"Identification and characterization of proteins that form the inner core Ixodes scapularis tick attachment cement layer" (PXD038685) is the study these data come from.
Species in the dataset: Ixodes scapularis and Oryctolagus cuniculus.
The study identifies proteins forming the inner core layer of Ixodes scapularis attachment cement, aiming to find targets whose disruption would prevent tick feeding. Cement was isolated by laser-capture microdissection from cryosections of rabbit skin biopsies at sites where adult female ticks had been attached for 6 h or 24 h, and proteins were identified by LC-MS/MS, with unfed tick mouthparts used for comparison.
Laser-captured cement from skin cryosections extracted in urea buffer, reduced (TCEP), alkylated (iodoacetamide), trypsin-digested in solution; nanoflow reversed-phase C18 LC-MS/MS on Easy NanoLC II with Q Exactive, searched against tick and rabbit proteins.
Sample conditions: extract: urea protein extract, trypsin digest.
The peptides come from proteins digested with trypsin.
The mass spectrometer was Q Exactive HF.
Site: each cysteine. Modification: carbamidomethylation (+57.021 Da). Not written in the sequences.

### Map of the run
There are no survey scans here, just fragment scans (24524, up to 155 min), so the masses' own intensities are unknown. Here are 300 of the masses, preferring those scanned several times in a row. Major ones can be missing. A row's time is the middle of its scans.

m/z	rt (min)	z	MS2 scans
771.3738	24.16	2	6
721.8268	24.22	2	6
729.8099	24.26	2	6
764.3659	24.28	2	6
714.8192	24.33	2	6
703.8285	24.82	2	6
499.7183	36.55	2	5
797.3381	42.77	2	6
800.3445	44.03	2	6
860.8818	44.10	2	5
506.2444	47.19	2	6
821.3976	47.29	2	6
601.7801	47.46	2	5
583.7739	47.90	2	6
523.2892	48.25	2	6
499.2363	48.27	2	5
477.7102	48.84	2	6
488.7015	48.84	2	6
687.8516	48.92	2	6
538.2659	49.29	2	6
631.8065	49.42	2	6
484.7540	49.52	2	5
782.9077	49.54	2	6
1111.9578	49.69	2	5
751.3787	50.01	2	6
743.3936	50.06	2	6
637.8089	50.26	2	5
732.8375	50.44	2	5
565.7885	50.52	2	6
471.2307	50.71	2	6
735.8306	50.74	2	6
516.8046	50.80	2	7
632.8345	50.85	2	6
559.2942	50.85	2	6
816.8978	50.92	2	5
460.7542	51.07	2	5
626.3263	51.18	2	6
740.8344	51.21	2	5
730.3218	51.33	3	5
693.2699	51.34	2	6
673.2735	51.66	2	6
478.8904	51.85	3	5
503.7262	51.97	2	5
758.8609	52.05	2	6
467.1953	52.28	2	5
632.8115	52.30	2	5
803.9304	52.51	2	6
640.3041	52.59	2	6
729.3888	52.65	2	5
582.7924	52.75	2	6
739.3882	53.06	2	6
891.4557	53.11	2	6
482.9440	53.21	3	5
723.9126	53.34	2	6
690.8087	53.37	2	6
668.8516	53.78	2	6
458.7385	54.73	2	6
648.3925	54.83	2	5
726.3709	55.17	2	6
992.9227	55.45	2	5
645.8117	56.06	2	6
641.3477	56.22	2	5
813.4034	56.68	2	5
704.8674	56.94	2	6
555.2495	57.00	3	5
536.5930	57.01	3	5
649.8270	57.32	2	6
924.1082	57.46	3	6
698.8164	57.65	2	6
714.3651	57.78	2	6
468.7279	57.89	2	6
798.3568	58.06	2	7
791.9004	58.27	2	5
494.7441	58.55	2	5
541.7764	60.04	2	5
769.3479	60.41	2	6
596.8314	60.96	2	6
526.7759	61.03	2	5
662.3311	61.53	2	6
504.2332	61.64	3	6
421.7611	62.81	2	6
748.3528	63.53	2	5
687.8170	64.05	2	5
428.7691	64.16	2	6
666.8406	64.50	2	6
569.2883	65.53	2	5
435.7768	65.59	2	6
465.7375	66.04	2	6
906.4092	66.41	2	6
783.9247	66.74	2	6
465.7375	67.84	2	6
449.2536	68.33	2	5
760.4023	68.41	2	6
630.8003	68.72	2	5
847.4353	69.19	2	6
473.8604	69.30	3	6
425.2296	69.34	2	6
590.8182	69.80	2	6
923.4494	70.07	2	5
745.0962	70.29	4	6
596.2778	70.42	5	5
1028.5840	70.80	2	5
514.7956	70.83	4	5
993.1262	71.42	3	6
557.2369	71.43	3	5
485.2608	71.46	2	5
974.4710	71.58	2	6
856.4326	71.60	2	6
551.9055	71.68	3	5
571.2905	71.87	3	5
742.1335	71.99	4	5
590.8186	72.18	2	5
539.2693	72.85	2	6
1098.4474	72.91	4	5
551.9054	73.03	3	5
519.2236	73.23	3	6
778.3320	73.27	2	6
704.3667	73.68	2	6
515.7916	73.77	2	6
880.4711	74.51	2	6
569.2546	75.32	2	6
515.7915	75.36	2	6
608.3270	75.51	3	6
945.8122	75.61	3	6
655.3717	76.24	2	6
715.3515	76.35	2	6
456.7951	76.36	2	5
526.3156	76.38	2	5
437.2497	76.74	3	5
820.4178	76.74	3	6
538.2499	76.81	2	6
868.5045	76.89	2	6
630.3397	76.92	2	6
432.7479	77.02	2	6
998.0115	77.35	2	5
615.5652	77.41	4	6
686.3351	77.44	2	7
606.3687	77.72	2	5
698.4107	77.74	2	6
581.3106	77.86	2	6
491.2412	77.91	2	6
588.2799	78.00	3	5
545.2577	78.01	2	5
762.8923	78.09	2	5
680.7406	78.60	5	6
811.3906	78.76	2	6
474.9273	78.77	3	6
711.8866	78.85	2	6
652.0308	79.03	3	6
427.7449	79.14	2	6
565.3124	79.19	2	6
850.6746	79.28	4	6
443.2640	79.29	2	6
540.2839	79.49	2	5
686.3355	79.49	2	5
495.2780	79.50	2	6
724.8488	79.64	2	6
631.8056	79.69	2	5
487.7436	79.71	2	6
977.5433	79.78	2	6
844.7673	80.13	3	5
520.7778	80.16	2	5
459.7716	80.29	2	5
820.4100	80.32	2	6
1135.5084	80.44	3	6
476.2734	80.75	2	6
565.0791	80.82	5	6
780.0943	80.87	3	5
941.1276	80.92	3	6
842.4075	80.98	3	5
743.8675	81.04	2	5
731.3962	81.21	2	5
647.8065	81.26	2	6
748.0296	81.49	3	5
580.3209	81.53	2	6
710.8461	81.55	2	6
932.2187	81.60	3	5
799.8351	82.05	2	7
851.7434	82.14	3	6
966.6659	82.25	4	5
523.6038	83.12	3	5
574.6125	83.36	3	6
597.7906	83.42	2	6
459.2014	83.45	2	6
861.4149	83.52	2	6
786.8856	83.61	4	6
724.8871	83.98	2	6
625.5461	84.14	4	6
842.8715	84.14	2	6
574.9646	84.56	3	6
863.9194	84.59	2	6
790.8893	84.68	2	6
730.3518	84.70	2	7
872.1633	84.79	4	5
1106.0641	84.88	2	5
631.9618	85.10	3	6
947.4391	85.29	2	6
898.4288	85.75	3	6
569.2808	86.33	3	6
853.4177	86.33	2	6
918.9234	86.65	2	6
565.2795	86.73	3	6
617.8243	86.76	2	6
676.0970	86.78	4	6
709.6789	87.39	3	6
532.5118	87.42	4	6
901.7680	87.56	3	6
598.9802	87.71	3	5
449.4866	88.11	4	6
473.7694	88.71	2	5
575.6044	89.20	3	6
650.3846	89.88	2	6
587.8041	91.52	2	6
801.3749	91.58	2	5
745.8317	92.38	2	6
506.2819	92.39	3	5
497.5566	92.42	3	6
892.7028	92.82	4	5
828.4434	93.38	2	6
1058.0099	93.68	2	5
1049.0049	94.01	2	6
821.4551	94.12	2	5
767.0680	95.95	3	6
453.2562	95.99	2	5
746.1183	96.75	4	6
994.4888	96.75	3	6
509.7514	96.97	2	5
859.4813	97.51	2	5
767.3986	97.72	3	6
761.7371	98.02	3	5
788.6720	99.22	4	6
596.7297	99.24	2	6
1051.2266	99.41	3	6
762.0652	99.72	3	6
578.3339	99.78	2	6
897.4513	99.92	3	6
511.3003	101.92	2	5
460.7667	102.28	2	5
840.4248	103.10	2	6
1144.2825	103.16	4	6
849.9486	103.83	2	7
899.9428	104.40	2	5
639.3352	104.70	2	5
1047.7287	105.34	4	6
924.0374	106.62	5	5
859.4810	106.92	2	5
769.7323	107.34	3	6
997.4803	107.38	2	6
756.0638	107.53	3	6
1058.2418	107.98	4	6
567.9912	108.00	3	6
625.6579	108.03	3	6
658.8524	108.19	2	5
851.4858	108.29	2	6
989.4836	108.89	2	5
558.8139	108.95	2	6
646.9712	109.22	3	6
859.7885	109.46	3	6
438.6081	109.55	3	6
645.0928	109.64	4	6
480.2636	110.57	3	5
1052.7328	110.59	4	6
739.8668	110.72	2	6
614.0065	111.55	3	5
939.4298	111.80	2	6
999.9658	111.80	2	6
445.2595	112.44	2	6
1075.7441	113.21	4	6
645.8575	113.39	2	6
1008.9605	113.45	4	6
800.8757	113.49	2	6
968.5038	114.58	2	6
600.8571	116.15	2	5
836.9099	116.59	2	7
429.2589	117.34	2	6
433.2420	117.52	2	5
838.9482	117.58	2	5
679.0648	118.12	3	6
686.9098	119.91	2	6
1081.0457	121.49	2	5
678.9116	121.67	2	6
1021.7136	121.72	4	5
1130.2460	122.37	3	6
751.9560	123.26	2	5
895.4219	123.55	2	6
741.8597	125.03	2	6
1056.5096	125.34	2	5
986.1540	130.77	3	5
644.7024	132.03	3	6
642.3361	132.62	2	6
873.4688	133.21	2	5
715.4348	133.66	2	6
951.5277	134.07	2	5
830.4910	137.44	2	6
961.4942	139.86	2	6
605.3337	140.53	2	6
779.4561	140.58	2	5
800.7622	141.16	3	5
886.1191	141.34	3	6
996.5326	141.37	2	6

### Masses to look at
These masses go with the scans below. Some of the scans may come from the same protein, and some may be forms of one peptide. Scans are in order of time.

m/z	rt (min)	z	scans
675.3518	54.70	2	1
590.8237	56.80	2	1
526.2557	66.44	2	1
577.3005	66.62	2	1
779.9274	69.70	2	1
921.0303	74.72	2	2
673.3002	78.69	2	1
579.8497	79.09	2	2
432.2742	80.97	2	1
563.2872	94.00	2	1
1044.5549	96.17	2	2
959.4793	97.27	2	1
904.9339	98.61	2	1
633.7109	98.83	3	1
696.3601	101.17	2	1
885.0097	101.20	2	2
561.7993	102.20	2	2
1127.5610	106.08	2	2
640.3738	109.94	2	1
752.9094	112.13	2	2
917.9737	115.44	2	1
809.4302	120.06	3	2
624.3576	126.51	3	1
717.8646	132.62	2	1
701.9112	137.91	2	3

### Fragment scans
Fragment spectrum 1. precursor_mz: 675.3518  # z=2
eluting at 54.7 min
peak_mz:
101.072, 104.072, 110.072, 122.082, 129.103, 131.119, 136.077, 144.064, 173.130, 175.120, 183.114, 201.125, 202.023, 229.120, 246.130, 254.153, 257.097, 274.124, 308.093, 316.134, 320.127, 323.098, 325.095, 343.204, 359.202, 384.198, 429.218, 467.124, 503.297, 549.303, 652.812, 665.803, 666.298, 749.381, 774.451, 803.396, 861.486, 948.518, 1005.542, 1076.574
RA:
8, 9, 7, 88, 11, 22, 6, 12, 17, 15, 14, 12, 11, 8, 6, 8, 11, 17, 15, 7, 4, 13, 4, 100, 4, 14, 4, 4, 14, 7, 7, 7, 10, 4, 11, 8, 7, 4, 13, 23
Assignment: LCAGSSGTIGTVAR
Match probability: 99%
Protein: Secreted protein, putative (8054015, B7PNT2)
Peaks accounted for: 175.120 [y1]; 246.130 [a2]; 274.124 [b2]; 503.297 [y5]; 774.451 [y8]; 861.486 [y9]; 948.518 [y10]; 1005.542 [y11]; 1076.574 [y12]

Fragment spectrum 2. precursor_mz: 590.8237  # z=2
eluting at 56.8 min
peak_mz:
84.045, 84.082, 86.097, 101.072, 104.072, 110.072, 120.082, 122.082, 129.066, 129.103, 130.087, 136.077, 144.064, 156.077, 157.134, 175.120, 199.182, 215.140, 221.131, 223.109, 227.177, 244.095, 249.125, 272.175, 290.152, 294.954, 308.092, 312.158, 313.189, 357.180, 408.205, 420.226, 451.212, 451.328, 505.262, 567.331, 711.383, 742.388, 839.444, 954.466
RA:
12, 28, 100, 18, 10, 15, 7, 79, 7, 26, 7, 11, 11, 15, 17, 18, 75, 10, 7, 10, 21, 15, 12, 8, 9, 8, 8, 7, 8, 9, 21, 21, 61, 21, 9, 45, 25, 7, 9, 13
Assignment: LLDGAGSPPTPR
Match probability: 99%
Protein: Paxillin, putative (IscW_ISCW009899, B7Q0A4)
Peaks accounted for: 86.097 [immonium L/I]; 101.072 [internal GA-CO]; 129.066 [internal GA]; 175.120 [y1]; 199.182 [a2]; 227.177 [b2]; 244.095 [internal DGA]; 272.175 [y2]; 357.180 [internal LDGA]; 420.226 [y9++]; 567.331 [y5]; 711.383 [y7]; 839.444 [y9]; 954.466 [y10]

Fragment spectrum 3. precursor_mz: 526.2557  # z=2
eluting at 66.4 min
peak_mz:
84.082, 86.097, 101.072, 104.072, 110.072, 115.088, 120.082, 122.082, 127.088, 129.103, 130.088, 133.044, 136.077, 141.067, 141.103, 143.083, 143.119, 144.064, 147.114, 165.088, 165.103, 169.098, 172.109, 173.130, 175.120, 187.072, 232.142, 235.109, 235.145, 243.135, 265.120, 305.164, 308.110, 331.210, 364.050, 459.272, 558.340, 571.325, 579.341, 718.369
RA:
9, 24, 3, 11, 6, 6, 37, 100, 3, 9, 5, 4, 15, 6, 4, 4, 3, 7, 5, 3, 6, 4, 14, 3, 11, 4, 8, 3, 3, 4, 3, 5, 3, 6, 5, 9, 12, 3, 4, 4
Assignment: ADFCVQVGR
Match probability: 99%
Protein: Nucleoside diphosphate kinase (A0A4D5S212)
Peaks accounted for: 101.072 [immonium Q]; 120.082 [immonium F]; 133.044 [immonium C(cam)]; 175.120 [y1]; 187.072 [b2]; 232.142 [y2]; 331.210 [y3]; 459.272 [y4]; 558.340 [y5]; 718.369 [y6]

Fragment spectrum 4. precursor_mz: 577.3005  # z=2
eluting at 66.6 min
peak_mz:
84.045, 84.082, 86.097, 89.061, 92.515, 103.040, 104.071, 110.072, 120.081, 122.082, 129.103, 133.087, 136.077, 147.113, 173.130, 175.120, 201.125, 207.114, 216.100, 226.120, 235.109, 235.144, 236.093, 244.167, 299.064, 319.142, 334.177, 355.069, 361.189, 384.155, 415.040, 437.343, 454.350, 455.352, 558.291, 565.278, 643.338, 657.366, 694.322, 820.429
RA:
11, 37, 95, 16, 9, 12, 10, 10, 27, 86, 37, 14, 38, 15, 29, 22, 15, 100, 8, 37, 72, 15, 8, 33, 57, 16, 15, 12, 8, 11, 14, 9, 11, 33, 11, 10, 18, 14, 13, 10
Assignment: SFVYVAQDPK
Match probability: 99%
Protein: acetyl-CoA C-acyltransferase (A0A4D5RLI2)
Peaks accounted for: 84.045 [immonium Q-NH3]; 84.082 [immonium K-NH3]; 120.081 [immonium F]; 129.103 [y1-H2O]; 136.077 [immonium Y]; 147.113 [y1]; 207.114 [a2]; 235.109 [b2]; 244.167 [y2]; 334.177 [b3]; 558.291 [y5]; 657.366 [y6]; 820.429 [y7]

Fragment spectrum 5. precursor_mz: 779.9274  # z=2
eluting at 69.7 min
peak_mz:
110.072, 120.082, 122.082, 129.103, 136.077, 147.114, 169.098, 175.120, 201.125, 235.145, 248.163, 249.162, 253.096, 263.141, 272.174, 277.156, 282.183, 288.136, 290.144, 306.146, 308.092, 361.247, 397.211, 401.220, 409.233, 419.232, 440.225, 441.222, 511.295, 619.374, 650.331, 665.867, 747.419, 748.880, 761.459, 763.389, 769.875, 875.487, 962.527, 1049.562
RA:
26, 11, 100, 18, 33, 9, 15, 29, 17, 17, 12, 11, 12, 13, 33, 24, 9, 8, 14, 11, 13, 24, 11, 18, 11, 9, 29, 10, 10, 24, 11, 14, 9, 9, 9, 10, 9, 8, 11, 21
Assignment: DLPALSSQQPLHPR
Match probability: 99%
Protein: NADH-ubiquinone oxidoreductase 75 kDa subunit, mitochondrial (8027413, B7PBH7)
Peaks accounted for: 110.072 [immonium H]; 175.120 [y1]; 201.125 [a2]; 272.174 [y2]; 282.183 [internal LPA]; 397.211 [b4]; 409.233 [y3]; 619.374 [y5]; 665.867 [y12++]; 747.419 [y6]; 875.487 [y7]; 962.527 [y8]; 1049.562 [y9]

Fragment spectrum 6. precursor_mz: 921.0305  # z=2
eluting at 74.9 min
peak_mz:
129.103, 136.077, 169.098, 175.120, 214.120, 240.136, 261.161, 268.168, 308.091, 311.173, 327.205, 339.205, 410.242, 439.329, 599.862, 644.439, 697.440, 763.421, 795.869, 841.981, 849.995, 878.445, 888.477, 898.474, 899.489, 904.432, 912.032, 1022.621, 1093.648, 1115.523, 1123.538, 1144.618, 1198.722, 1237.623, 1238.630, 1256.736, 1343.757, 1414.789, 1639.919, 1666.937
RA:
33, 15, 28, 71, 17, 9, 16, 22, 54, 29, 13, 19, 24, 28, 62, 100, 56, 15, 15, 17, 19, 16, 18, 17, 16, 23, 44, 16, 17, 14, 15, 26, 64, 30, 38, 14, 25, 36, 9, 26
Assignment: not identified

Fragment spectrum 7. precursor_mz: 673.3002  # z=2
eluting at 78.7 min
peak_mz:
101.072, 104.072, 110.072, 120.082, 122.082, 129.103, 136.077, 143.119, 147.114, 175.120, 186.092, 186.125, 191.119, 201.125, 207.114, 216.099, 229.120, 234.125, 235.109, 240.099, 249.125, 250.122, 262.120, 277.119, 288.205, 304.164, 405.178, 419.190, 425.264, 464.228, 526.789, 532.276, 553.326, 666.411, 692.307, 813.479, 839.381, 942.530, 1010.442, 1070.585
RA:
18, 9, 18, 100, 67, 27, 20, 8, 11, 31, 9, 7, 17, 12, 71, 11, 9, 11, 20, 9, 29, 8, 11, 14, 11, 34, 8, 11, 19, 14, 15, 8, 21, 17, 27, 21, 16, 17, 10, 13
Assignment: SFTGNFCIDER
Match probability: 99%
Protein: Hydroxysteroid dehydrogenase-like protein 2 (A0A4D5S4W3)
Peaks accounted for: 120.082 [immonium F]; 175.120 [y1]; 201.125 [internal ID-CO]; 207.114 [a2]; 229.120 [internal ID]; 234.125 [internal NF-CO]; 235.109 [b2]; 249.125 [internal FT]; 262.120 [internal NF]; 304.164 [y2]; 419.190 [y3]; 532.276 [y4]; 692.307 [y5]; 839.381 [y6]; 1010.442 [y8]
Probable second peptide in the scan: FEQEFLQHIR/2 at m/z 673.85, with 277.119 [b2]; 288.205 [y2]; 405.178 [b3]; 425.264 [y3]; 553.326 [y4]; 666.411 [y5]; 813.479 [y6]; 1070.585 [y8]

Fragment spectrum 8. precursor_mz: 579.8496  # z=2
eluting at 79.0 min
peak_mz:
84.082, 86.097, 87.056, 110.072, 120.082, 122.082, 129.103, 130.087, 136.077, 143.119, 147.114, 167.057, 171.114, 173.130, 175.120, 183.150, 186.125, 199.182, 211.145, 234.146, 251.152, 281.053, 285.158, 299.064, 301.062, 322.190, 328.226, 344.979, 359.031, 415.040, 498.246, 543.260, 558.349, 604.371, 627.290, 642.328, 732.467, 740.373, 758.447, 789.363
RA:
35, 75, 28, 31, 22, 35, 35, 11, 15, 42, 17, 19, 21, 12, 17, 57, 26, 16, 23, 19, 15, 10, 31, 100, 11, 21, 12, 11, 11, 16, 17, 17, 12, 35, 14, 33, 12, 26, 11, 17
Assignment: no reliable match
Seems to contain ions of: HLEYVM(+15.99)PIIEGHER/3 at m/z 580.29, with 175.120 [y1]; 251.152 [b2]; 498.246 [y4]; 543.260 [b4]; 642.328 [b5]; 740.373 [y6]; 789.363 [b6]

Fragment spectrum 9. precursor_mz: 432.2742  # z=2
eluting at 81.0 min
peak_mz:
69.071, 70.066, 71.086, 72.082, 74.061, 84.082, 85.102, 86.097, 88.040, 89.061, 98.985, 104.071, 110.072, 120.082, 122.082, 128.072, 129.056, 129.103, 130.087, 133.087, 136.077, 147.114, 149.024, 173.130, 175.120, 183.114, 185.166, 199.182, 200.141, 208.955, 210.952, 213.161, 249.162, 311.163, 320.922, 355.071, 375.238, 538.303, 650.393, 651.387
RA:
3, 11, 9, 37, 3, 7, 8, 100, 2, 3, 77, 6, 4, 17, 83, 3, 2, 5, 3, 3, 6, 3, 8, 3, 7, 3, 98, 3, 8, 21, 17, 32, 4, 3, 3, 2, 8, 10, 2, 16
Assignment: VILYSLR
Match probability: 95%
Protein: Secreted protein, putative (8054015, B7PNT2)
Peaks accounted for: 72.082 [immonium V]; 86.097 [immonium L/I]; 136.077 [immonium Y]; 175.120 [y1]; 185.166 [a2]; 213.161 [b2]; 375.238 [y3]; 538.303 [y4]; 651.387 [y5]

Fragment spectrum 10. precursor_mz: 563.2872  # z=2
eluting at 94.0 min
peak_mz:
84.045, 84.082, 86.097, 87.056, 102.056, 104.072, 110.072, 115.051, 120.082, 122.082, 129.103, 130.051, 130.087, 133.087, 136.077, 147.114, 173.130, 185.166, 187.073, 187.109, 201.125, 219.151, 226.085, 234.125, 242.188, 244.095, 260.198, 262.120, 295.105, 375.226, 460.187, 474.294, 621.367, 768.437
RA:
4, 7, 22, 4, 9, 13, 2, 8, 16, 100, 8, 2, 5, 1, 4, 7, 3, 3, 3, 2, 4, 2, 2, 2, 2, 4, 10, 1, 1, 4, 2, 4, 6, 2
Assignment: GGENFFVDLK
Match probability: 99%
Protein: Hydroxysteroid dehydrogenase-like protein 2 (A0A4D5S4W3)
Peaks accounted for: 84.045 [immonium E-H2O]; 84.082 [immonium K-NH3]; 86.097 [immonium L/I]; 87.056 [a2]; 102.056 [immonium E]; 115.051 [b2]; 120.082 [immonium F]; 129.103 [y1-H2O]; 130.087 [y1-NH3]; 147.114 [y1]; 226.085 [b3-H2O]; 242.188 [y2-H2O]; 244.095 [b3]; 260.198 [y2]; 375.226 [y3]; 474.294 [y4]; 621.367 [y5]; 768.437 [y6]

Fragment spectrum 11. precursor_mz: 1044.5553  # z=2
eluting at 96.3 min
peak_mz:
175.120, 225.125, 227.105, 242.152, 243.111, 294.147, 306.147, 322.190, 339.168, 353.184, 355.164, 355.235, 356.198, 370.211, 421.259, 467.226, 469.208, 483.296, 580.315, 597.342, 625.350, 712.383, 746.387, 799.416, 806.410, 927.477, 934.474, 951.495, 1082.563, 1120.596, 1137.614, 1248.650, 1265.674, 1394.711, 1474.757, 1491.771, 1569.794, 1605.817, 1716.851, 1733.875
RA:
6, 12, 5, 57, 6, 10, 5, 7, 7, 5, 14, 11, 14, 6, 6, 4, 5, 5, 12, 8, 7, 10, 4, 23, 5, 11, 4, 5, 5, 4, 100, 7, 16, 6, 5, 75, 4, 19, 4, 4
Assignment: no confident match

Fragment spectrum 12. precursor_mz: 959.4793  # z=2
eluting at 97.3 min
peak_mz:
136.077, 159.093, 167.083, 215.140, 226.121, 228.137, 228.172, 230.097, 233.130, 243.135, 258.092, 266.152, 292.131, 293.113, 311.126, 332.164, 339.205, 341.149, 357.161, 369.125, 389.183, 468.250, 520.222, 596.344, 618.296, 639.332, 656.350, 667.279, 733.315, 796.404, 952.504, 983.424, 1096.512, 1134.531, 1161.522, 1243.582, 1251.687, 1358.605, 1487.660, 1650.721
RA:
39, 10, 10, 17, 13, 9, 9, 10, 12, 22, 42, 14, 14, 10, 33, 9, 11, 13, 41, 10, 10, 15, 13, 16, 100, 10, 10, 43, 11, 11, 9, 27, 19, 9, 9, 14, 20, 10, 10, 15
Assignment: ELINWKPQIEPCVYE
Match probability: 90%
Protein: Nucleoside diphosphate kinase (A0A4D5S212)
Peaks accounted for: 136.077 [immonium Y]; 159.093 [immonium W]; 215.140 [a2]; 243.135 [b2]; 293.113 [y2-H2O]; 311.126 [y2]; 339.205 [internal PQI]; 357.161 [internal PCV]; 468.250 [internal PQIE]; 639.332 [b5-NH3]; 656.350 [b5]; 667.279 [y5]; 1134.531 [y9]; 1251.687 [b10]

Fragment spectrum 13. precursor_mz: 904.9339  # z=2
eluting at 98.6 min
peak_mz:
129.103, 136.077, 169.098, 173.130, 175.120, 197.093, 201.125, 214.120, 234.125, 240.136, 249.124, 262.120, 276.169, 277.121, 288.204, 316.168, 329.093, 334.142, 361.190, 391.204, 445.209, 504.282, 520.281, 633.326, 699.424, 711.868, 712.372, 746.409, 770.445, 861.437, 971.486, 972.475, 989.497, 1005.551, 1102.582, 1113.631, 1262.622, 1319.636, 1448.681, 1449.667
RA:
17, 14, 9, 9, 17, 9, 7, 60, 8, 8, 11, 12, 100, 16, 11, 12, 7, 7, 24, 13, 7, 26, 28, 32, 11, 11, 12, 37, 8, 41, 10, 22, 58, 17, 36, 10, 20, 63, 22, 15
Assignment: VNFEGCIQDLELDTR
Match probability: 99%
Protein: Putative neurexin iii-alpha (A0A4D5RN67)
Peaks accounted for: 175.120 [y1]; 197.093 [b2-NH3]; 214.120 [b2]; 234.125 [internal NF-CO]; 249.124 [internal FE-CO]; 262.120 [internal NF]; 276.169 [y2]; 277.121 [internal FE]; 334.142 [internal FEG]; 361.190 [b3]; 504.282 [y4]; 633.326 [y5]; 746.409 [y6]; 861.437 [y7]; 971.486 [y8-H2O]; 972.475 [y8-NH3]; 989.497 [y8]; 1102.582 [y9]; 1262.622 [y10]; 1319.636 [y11]; 1448.681 [y12]

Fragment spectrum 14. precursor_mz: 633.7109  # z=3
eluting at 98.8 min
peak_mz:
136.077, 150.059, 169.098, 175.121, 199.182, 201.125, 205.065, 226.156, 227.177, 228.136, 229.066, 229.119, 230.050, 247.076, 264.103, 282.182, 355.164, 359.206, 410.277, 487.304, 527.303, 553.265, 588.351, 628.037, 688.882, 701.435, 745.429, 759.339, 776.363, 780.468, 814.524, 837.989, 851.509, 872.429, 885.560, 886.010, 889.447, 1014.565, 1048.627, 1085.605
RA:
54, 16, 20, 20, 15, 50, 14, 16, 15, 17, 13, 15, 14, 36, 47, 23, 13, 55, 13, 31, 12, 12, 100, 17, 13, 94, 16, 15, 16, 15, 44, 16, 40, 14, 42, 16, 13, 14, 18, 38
Assignment: KPAILADAAYAILTKPSR
Match probability: 99%
Protein: Hydroxysteroid dehydrogenase-like protein 2 (A0A4D5S4W3)
Peaks accounted for: 136.077 [immonium Y]; 169.098 [internal PA]; 175.121 [y1]; 199.182 [internal IL-CO]; 226.156 [b2]; 227.177 [internal IL]; 282.182 [internal PAI]; 359.206 [y3]; 410.277 [b4]; 487.304 [y4]; 588.351 [y5]; 628.037 [parent-NH3+++]; 688.882 [y13++]; 701.435 [y6]; 745.429 [y14++]; 780.468 [b8]; 814.524 [y7]; 851.509 [b9]; 885.560 [y8]; 886.010 [y17++]; 1014.565 [b10]; 1048.627 [y9]; 1085.605 [b11]

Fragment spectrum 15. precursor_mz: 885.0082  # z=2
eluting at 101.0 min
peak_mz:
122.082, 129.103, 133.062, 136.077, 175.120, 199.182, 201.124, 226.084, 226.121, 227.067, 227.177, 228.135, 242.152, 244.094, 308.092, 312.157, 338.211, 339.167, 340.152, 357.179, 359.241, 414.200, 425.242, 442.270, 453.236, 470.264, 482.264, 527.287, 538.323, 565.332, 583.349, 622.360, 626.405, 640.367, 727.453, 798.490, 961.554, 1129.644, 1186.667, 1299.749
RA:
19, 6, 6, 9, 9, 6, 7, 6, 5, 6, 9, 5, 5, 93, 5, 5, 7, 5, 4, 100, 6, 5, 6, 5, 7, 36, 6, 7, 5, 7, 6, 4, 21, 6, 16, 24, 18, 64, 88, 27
Assignment: DQLLLGPAYATPAVLAR
Match probability: 99%
Protein: acetyl-CoA C-acyltransferase (A0A4D5RLI2)
Peaks accounted for: 136.077 [immonium Y]; 175.120 [y1]; 199.182 [internal LL-CO]; 226.084 [b2-H2O]; 226.121 [internal GPA]; 227.067 [b2-NH3]; 227.177 [internal LL]; 242.152 [internal QL]; 244.094 [b2]; 339.167 [b3-H2O]; 340.152 [b3-NH3]; 357.179 [b3]; 359.241 [y3]; 442.270 [a4]; 453.236 [b4-NH3]; 470.264 [b4]; 583.349 [b5]; 622.360 [b6-H2O]; 626.405 [y6]; 640.367 [b6]; 727.453 [y7]; 798.490 [y8]; 961.554 [y9]; 1129.644 [y11]; 1186.667 [y12]; 1299.749 [y13]

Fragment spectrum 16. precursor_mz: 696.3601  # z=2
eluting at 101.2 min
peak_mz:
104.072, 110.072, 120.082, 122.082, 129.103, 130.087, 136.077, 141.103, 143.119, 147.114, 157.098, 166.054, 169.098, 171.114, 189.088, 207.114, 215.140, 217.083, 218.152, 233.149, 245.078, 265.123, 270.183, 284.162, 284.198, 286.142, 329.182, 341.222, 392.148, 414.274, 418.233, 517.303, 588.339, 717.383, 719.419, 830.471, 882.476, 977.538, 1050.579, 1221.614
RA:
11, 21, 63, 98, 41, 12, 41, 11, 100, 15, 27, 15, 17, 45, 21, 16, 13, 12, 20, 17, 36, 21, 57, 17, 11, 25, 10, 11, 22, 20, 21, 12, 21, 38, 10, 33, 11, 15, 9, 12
Assignment: AVDEFLEAVAEAK
Match probability: 99%
Protein: aldehyde dehydrogenase (NAD(+)) (IscW_ISCW020189, B7PZG8)
Peaks accounted for: 120.082 [immonium F]; 129.103 [y1-H2O]; 130.087 [y1-NH3]; 143.119 [a2]; 147.114 [y1]; 171.114 [b2]; 217.083 [internal DE-CO]; 218.152 [y2]; 245.078 [internal DE]; 286.142 [b3]; 329.182 [y3-H2O]; 392.148 [internal DEF]; 418.233 [y4]; 517.303 [y5]; 588.339 [y6]; 717.383 [y7]; 830.471 [y8]; 977.538 [y9]; 1221.614 [y11]

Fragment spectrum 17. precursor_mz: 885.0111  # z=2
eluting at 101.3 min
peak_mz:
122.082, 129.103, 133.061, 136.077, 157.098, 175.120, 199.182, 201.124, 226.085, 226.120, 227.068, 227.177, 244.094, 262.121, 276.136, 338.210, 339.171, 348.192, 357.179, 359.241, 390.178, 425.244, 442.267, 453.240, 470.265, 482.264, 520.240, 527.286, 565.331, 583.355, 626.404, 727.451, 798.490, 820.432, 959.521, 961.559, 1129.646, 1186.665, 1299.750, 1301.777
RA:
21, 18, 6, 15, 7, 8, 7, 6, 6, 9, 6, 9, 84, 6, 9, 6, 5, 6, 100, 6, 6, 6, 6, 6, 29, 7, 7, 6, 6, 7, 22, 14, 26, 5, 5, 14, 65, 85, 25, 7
The same precursor as scan 15 and at about the same time. Recurring here: scan 15's y3, y6, y7, y8, y9, y11, y12 and y13.
Assignment: DQLLLGPAYATPAVLAR
Match probability: 99%
Protein: acetyl-CoA C-acyltransferase (A0A4D5RLI2)
Peaks accounted for: 136.077 [immonium Y]; 175.120 [y1]; 199.182 [internal LL-CO]; 226.085 [b2-H2O]; 226.120 [internal GPA]; 227.068 [b2-NH3]; 227.177 [internal LL]; 244.094 [b2]; 339.171 [b3-H2O]; 357.179 [b3]; 359.241 [y3]; 442.267 [a4]; 453.240 [b4-NH3]; 470.265 [b4]; 565.331 [y11++]; 583.355 [b5]; 626.404 [y6]; 727.451 [y7]; 798.490 [y8]; 961.559 [y9]; 1129.646 [y11]; 1186.665 [y12]; 1299.750 [y13]

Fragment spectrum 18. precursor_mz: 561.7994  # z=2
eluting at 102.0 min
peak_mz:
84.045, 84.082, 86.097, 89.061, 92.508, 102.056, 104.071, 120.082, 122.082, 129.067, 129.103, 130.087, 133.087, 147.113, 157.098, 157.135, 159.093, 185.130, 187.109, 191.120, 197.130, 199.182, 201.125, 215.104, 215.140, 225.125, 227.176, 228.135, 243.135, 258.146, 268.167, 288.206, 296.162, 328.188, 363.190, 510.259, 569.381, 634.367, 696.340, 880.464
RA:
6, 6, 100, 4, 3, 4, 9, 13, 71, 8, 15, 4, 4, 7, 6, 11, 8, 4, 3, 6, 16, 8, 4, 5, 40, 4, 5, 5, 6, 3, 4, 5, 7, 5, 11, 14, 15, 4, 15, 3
Assignment: EIALWFSEK
Match probability: 99%
Protein: Nucleoside diphosphate kinase (A0A4D5S212)
Peaks accounted for: 84.045 [immonium E-H2O]; 84.082 [immonium K-NH3]; 86.097 [immonium L/I]; 102.056 [a1]; 120.082 [immonium F]; 129.103 [y1-H2O]; 130.087 [y1-NH3]; 147.113 [y1]; 157.135 [internal IA-CO]; 159.093 [immonium W]; 185.130 [internal IA]; 215.140 [a2]; 225.125 [b2-H2O]; 243.135 [b2]; 258.146 [y2-H2O]; 296.162 [b3-H2O]; 363.190 [y3]; 510.259 [y4]; 696.340 [y5]; 880.464 [y7]

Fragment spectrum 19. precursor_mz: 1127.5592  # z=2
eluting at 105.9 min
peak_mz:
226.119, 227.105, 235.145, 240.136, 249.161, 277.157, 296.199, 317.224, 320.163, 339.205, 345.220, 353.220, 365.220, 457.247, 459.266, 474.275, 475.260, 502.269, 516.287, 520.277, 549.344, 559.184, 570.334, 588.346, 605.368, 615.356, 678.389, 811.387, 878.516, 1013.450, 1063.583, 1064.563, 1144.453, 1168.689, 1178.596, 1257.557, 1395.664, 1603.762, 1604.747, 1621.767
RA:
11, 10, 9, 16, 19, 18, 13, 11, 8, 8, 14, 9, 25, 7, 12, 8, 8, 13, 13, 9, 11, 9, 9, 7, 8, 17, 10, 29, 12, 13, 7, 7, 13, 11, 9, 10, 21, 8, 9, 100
Assignment: LYVGSLPEGCDNASLEAIFAK
Match probability: 90%
Protein: RNA binding motif-containing protein, putative (IscW_ISCW021398, B7Q6A0)
Peaks accounted for: 227.105 [internal PE]; 249.161 [a2]; 277.157 [b2]; 320.163 [internal YVG]; 365.220 [y3]; 502.269 [b5-H2O]; 520.277 [b5]; 549.344 [y5]; 559.184 [internal PEGCD]; 615.356 [b6-H2O]; 678.389 [y6]; 811.387 [y15++]; 878.516 [y8]; 1063.583 [y10]; 1395.664 [y13]; 1603.762 [y15-H2O]; 1604.747 [y15-NH3]; 1621.767 [y15]

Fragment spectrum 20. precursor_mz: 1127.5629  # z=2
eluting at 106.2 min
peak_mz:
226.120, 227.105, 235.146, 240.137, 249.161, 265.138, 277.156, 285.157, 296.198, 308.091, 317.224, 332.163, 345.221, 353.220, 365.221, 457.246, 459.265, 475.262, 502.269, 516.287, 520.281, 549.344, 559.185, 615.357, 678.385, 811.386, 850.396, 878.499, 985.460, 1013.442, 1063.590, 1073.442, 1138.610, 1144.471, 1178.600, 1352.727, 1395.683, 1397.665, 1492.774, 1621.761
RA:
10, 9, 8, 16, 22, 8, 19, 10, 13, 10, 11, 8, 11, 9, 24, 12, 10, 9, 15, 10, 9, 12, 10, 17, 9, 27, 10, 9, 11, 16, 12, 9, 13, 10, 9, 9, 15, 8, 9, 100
The same precursor as scan 19 and at about the same time. Recurring here: scan 19's y3, y5, y6, y8, y10, y13, y15 and y15++.
Assignment: LYVGSLPEGCDNASLEAIFAK
Match probability: 99%
Protein: RNA binding motif-containing protein, putative (IscW_ISCW021398, B7Q6A0)
Peaks accounted for: 227.105 [internal PE]; 249.161 [a2]; 277.156 [b2]; 365.221 [y3]; 502.269 [b5-H2O]; 520.281 [b5]; 549.344 [y5]; 559.185 [internal PEGCD]; 615.357 [b6-H2O]; 678.385 [y6]; 811.386 [y15++]; 878.499 [y8]; 1063.590 [y10]; 1178.600 [y11]; 1395.683 [y13]; 1621.761 [y15]

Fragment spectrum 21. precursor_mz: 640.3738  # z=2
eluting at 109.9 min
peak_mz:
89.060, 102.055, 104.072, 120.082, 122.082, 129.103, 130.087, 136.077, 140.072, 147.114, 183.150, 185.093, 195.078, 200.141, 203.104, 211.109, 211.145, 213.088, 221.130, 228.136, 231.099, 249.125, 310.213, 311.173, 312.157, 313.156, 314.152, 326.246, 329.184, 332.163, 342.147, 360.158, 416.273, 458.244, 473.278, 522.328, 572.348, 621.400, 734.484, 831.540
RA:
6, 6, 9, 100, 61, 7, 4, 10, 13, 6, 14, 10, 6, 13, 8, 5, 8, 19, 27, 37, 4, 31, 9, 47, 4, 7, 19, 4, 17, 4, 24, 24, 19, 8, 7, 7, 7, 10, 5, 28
Assignment: ETFAPIVYVLK
Match probability: 99%
Protein: aldehyde dehydrogenase (NAD(+)) (IscW_ISCW020189, B7PZG8)
Peaks accounted for: 102.055 [a1]; 120.082 [immonium F]; 129.103 [y1-H2O]; 130.087 [y1-NH3]; 136.077 [immonium Y]; 147.114 [y1]; 203.104 [a2]; 213.088 [b2-H2O]; 231.099 [b2]; 310.213 [internal PIV]; 360.158 [b3-H2O]; 416.273 [y7++]; 473.278 [internal PIVY]; 522.328 [y4]; 572.348 [internal PIVYV]; 621.400 [y5]; 734.484 [y6]; 831.540 [y7]

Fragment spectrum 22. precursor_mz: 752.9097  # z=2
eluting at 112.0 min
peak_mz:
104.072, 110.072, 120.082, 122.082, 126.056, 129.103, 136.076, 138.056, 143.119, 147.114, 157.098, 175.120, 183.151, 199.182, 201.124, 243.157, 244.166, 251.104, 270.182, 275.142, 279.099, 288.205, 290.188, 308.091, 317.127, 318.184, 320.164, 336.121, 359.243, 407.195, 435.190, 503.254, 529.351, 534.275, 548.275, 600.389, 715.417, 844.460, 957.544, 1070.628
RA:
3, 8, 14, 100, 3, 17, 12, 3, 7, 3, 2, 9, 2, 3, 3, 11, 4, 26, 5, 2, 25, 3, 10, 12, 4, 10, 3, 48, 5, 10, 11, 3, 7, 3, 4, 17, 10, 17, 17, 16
Assignment: DYGVLLEDAGLALR
Match probability: 99%
Protein: thioredoxin-dependent peroxiredoxin (8043709, B7QN17)
Peaks accounted for: 129.103 [internal GV-CO]; 136.076 [immonium Y]; 157.098 [internal GV]; 175.120 [y1]; 251.104 [a2]; 270.182 [internal GVL]; 279.099 [b2]; 288.205 [y2]; 320.164 [internal YGV]; 336.121 [b3]; 359.243 [y3]; 407.195 [a4]; 435.190 [b4]; 529.351 [y5]; 548.275 [b5]; 600.389 [y6]; 715.417 [y7]; 844.460 [y8]; 957.544 [y9]; 1070.628 [y10]

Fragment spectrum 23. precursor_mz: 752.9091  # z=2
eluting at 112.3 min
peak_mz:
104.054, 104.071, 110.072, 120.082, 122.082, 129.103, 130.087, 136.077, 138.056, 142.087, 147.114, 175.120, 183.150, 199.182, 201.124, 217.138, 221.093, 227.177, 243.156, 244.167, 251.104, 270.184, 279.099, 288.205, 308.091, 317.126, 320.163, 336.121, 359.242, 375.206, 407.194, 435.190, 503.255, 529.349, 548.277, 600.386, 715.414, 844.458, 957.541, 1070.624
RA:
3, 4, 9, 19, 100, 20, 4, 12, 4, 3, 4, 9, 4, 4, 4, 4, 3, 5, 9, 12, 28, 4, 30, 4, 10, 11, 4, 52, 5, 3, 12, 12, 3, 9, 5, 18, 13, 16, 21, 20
The same precursor as scan 22 and at about the same time. The peaks in common include scan 22's y2, y3, y5, y6, y7, y8, y9 and y10.
Assignment: DYGVLLEDAGLALR
Match probability: 99%
Protein: thioredoxin-dependent peroxiredoxin (8043709, B7QN17)
Peaks accounted for: 136.077 [immonium Y]; 175.120 [y1]; 199.182 [internal LL-CO]; 221.093 [internal YG]; 227.177 [internal LL]; 251.104 [a2]; 270.184 [internal GVL]; 279.099 [b2]; 288.205 [y2]; 320.163 [internal YGV]; 336.121 [b3]; 359.242 [y3]; 407.194 [a4]; 435.190 [b4]; 529.349 [y5]; 548.277 [b5]; 600.386 [y6]; 715.414 [y7]; 844.458 [y8]; 957.541 [y9]; 1070.624 [y10]

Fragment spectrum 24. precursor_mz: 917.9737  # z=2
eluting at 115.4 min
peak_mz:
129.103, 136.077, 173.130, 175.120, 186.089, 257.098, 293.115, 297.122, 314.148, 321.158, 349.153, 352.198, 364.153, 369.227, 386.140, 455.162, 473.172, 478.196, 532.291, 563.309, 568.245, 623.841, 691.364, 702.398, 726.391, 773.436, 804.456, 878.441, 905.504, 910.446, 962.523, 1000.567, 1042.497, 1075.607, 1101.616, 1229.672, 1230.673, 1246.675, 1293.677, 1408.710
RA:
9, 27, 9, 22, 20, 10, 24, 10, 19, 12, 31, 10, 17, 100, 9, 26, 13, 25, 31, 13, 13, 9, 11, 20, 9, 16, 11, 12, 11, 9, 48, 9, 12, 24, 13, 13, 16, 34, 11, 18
Assignment: ANQLDSMLGTLQSDLTK
Match probability: 99%
Protein: Paxillin, putative (IscW_ISCW009899, B7Q0A4)
Peaks accounted for: 129.103 [y1-H2O]; 186.089 [b2]; 297.122 [b3-NH3]; 314.148 [b3]; 563.309 [y5]; 691.364 [y6]; 804.456 [y7]; 905.504 [y8]; 962.523 [y9]; 1075.607 [y10]; 1293.677 [y12]; 1408.710 [y13]
Probable second peptide in the scan: CLESIQTNLAGLYPPR/2 at m/z 916.48, with 175.120 [y1]; 369.227 [y3]; 532.291 [y4]; 702.398 [y6]; 773.436 [y7]; 1000.567 [y9]; 1101.616 [y10]; 1229.672 [y11]

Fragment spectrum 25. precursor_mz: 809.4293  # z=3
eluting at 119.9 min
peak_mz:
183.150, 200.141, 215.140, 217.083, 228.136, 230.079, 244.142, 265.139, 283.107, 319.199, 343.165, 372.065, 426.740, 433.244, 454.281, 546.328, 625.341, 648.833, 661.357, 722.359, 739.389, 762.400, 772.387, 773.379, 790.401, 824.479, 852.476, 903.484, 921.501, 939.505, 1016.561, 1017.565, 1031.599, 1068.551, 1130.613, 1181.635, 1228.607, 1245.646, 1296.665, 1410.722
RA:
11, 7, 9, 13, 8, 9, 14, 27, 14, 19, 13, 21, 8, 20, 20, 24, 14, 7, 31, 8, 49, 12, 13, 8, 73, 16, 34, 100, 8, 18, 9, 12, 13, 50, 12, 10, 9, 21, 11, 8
Assignment: RSPLGNNLSELDNLLEDLNTAK
Match probability: 99%
Protein: Paxillin, putative (IscW_ISCW009899, B7Q0A4)
Peaks accounted for: 200.141 [y2-H2O]; 217.083 [internal SE]; 228.136 [internal NL]; 230.079 [internal DN]; 244.142 [b2]; 319.199 [y3]; 343.165 [internal LDN]; 426.740 [b8++]; 433.244 [y4]; 454.281 [b4]; 546.328 [y5]; 625.341 [b6]; 648.833 [b12++]; 661.357 [y6]; 722.359 [b7-NH3]; 739.389 [b7]; 762.400 [b14++]; 772.387 [y7-H2O]; 773.379 [y7-NH3]; 790.401 [y7]; 824.479 [a8]; 852.476 [b8]; 903.484 [y8]; 921.501 [b9-H2O]; 939.505 [b9]; 1016.561 [y9]; 1017.565 [y9 isotope]; 1068.551 [b10]; 1130.613 [y10]; 1181.635 [b11]; 1228.607 [y11-NH3]; 1245.646 [y11]; 1296.665 [b12]

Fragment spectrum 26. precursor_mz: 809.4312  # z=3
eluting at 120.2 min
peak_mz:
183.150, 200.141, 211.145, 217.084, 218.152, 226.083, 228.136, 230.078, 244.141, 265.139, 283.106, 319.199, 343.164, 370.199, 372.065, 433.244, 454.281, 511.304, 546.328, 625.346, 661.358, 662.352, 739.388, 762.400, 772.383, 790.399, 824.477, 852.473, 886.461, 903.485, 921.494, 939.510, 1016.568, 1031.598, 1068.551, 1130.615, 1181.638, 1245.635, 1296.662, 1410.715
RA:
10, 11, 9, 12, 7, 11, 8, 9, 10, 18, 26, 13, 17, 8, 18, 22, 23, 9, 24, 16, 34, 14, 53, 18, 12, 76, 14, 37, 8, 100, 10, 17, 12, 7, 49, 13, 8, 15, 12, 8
Same precursor as scan 25 and at about the same time. Recurring here: scan 25's y4, y5, y6, y7, y8, y9, y10 and y11.
Assignment: RSPLGNNLSELDNLLEDLNTAK
Match probability: 99%
Protein: Paxillin, putative (IscW_ISCW009899, B7Q0A4)
Peaks accounted for: 183.150 [internal PL-CO]; 200.141 [y2-H2O]; 211.145 [internal PL]; 217.084 [internal SE]; 218.152 [y2]; 228.136 [internal NL]; 230.078 [internal DN]; 244.141 [b2]; 319.199 [y3]; 343.164 [internal LDN]; 370.199 [b7++]; 433.244 [y4]; 454.281 [b4]; 511.304 [b5]; 546.328 [y5]; 625.346 [b6]; 661.358 [y6]; 739.388 [b7]; 762.400 [b14++]; 772.383 [y7-H2O]; 790.399 [y7]; 824.477 [a8]; 852.473 [b8]; 886.461 [y8-NH3]; 903.485 [y8]; 921.494 [b9-H2O]; 939.510 [b9]; 1016.568 [y9]; 1068.551 [b10]; 1130.615 [y10]; 1181.638 [b11]; 1245.635 [y11]; 1296.662 [b12]; 1410.715 [b13]

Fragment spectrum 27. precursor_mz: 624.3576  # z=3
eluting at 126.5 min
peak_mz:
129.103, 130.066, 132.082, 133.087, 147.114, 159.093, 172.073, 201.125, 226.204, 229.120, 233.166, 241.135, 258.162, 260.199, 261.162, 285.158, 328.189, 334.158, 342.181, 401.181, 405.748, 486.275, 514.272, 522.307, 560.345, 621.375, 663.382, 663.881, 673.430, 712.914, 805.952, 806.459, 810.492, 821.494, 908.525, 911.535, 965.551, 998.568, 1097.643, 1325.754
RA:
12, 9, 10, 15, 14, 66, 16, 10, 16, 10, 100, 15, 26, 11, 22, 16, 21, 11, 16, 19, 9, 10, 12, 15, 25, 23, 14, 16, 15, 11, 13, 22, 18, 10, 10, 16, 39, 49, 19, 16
Assignment: LFWVDLVSTHITQALK
Match probability: 99%
Protein: Secreted protein, putative (8054015, B7PNT2)
Peaks accounted for: 129.103 [y1-H2O]; 147.114 [y1]; 159.093 [immonium W]; 201.125 [internal DL-CO]; 229.120 [internal DL]; 233.166 [a2]; 260.199 [y2]; 261.162 [b2]; 328.189 [internal VDL]; 334.158 [internal FW]; 405.748 [y7++]; 514.272 [internal WVDL]; 560.345 [y5]; 663.382 [y12++]; 663.881 [y12++ isotope]; 673.430 [y6]; 712.914 [y13++]; 805.952 [y14++]; 806.459 [y14++ isotope]; 810.492 [y7]; 911.535 [y8]; 998.568 [y9]; 1097.643 [y10]; 1325.754 [y12]

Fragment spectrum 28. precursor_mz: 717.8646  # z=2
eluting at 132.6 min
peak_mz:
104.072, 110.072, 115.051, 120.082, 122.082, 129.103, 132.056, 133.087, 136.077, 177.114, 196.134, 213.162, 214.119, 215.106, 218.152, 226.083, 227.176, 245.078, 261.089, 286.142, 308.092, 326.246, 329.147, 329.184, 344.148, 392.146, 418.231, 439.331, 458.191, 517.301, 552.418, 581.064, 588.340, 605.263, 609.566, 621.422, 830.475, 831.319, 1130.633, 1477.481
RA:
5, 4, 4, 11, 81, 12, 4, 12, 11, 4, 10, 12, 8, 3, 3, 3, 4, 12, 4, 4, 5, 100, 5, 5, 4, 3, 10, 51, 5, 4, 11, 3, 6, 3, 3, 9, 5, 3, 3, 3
Relative to scan 16, the neutral mass is about 43.01 Da heavier. Recurring here: that scan's y2, y4, y5, y6 and y8. Moved by the same mass: that scan's b2 to 214.119, b3 to 329.147.
Assignment: (+43.01)-AVDEFLEAVAEAK
Match probability: 90%
Protein: aldehyde dehydrogenase (NAD(+)) (IscW_ISCW020189, B7PZG8)
Peaks accounted for: 115.051 [b1]; 120.082 [immonium F]; 129.103 [y1-H2O]; 214.119 [b2]; 218.152 [y2]; 329.147 [b3]; 329.184 [y3-H2O]; 418.231 [y4]; 458.191 [b4]; 517.301 [y5]; 588.340 [y6]; 605.263 [b5]; 830.475 [y8]

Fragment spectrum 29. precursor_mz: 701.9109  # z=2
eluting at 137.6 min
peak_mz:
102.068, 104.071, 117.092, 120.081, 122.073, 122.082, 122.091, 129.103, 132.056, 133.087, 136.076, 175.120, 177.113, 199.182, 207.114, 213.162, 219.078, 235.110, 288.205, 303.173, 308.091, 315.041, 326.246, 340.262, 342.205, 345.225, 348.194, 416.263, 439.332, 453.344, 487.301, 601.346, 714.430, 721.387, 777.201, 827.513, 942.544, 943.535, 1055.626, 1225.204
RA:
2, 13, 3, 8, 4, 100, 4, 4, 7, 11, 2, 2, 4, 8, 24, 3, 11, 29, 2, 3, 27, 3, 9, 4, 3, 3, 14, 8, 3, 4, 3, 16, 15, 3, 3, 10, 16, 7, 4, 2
Assignment: SFLLDLLNAAGLR
Match probability: 99%
Protein: RNA helicase (A0A4D5RID4)
Peaks accounted for: 120.081 [immonium F]; 175.120 [y1]; 207.114 [a2]; 235.110 [b2]; 288.205 [y2]; 342.205 [internal LLD]; 345.225 [y3]; 348.194 [b3]; 416.263 [y4]; 487.301 [y5]; 601.346 [y6]; 714.430 [y7]; 827.513 [y8]; 942.544 [y9]; 1055.626 [y10]

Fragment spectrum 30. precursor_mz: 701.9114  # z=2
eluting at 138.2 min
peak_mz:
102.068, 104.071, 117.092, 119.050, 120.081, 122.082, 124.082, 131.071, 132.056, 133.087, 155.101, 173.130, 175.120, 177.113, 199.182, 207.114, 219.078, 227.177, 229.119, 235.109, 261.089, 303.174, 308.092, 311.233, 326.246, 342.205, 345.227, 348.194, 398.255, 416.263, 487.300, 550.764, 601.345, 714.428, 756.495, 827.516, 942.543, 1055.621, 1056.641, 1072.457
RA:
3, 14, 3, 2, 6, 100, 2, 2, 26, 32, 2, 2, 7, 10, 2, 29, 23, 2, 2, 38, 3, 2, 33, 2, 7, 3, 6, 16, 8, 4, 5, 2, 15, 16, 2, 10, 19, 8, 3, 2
Same precursor as scan 29. Recurring here: that scan's y3, y4, y5, y6, y7, y8, y9 and y10.
Assignment: SFLLDLLNAAGLR
Match probability: 99%
Protein: RNA helicase (A0A4D5RID4)
Peaks accounted for: 120.081 [immonium F]; 175.120 [y1]; 207.114 [a2]; 235.109 [b2]; 342.205 [internal LLD]; 345.227 [y3]; 348.194 [b3]; 398.255 [y4-H2O]; 416.263 [y4]; 487.300 [y5]; 601.345 [y6]; 714.428 [y7]; 827.516 [y8]; 942.543 [y9]; 1055.621 [y10]

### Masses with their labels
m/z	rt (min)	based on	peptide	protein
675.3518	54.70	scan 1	LCAGSSGTIGTVAR	Secreted protein, putative (B7PNT2)
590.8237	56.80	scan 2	LLDGAGSPPTPR	Paxillin, putative (B7Q0A4)
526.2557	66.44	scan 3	ADFCVQVGR	Nucleoside diphosphate kinase (A0A4D5S212)
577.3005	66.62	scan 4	SFVYVAQDPK	acetyl-CoA C-acyltransferase (A0A4D5RLI2)
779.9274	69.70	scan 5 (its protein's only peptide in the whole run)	DLPALSSQQPLHPR	NADH-ubiquinone oxidoreductase 75 kDa subunit, mitochondrial (B7PBH7) (rests on one peptide)
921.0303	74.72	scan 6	no label	-
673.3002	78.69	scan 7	SFTGNFCIDER	Hydroxysteroid dehydrogenase-like protein 2 (A0A4D5S4W3)
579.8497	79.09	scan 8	no label	-
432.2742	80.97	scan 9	VILYSLR	Secreted protein, putative (B7PNT2)
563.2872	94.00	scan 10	GGENFFVDLK	Hydroxysteroid dehydrogenase-like protein 2 (A0A4D5S4W3)
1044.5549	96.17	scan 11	no label	-
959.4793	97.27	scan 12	ELINWKPQIEPCVYE	Nucleoside diphosphate kinase (A0A4D5S212)
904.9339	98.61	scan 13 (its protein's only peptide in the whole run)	VNFEGCIQDLELDTR	Putative neurexin iii-alpha (A0A4D5RN67) (rests on one peptide)
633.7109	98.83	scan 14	KPAILADAAYAILTKPSR	Hydroxysteroid dehydrogenase-like protein 2 (A0A4D5S4W3)
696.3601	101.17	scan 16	AVDEFLEAVAEAK	aldehyde dehydrogenase (NAD(+)) (B7PZG8)
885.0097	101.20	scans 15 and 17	DQLLLGPAYATPAVLAR	acetyl-CoA C-acyltransferase (A0A4D5RLI2)
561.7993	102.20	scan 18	EIALWFSEK	Nucleoside diphosphate kinase (A0A4D5S212)
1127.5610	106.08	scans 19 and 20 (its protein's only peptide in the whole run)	LYVGSLPEGCDNASLEAIFAK	RNA binding motif-containing protein, putative (B7Q6A0) (rests on one peptide)
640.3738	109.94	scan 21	ETFAPIVYVLK	aldehyde dehydrogenase (NAD(+)) (B7PZG8)
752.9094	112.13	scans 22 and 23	DYGVLLEDAGLALR	thioredoxin-dependent peroxiredoxin (B7QN17)
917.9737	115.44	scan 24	ANQLDSMLGTLQSDLTK	Paxillin, putative (B7Q0A4)
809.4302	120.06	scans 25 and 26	RSPLGNNLSELDNLLEDLNTAK	Paxillin, putative (B7Q0A4)
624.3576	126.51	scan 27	LFWVDLVSTHITQALK	Secreted protein, putative (B7PNT2)
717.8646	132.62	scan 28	(+43.01)-AVDEFLEAVAEAK	aldehyde dehydrogenase (NAD(+)) (B7PZG8)
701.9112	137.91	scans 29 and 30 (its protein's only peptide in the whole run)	SFLLDLLNAAGLR	RNA helicase (A0A4D5RID4) (rests on one peptide)

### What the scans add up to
- Scans 1, 9 and 27: 3 peptides of Secreted protein, putative (8054015, B7PNT2). These scans cover residues 54-60, 73-86 and 142-157 of its 167 residues.
- Scans 2, 24, 25 and 26: 3 peptides of Paxillin, putative (IscW_ISCW009899, B7Q0A4). These scans cover residues 114-147 and 303-319 of its 563 residues.
- Scans 3, 12 and 18: 3 peptides of Nucleoside diphosphate kinase (A0A4D5S212). These scans cover residues 151-159 and 174-197 of its 197 residues.
- Scans 4, 15 and 17: 2 peptides of acetyl-CoA C-acyltransferase (A0A4D5RLI2). These scans cover residues 336-362 of its 472 residues.
- Scans 7, 10 and 14: 3 peptides of Hydroxysteroid dehydrogenase-like protein 2 (A0A4D5S4W3). These scans cover residues 275-303 and 397-406 of its 476 residues.
- Scans 16, 21 and 28: 2 peptides of aldehyde dehydrogenase (NAD(+)) (IscW_ISCW020189, B7PZG8). These scans cover residues 399-411 and 449-459 of its 561 residues.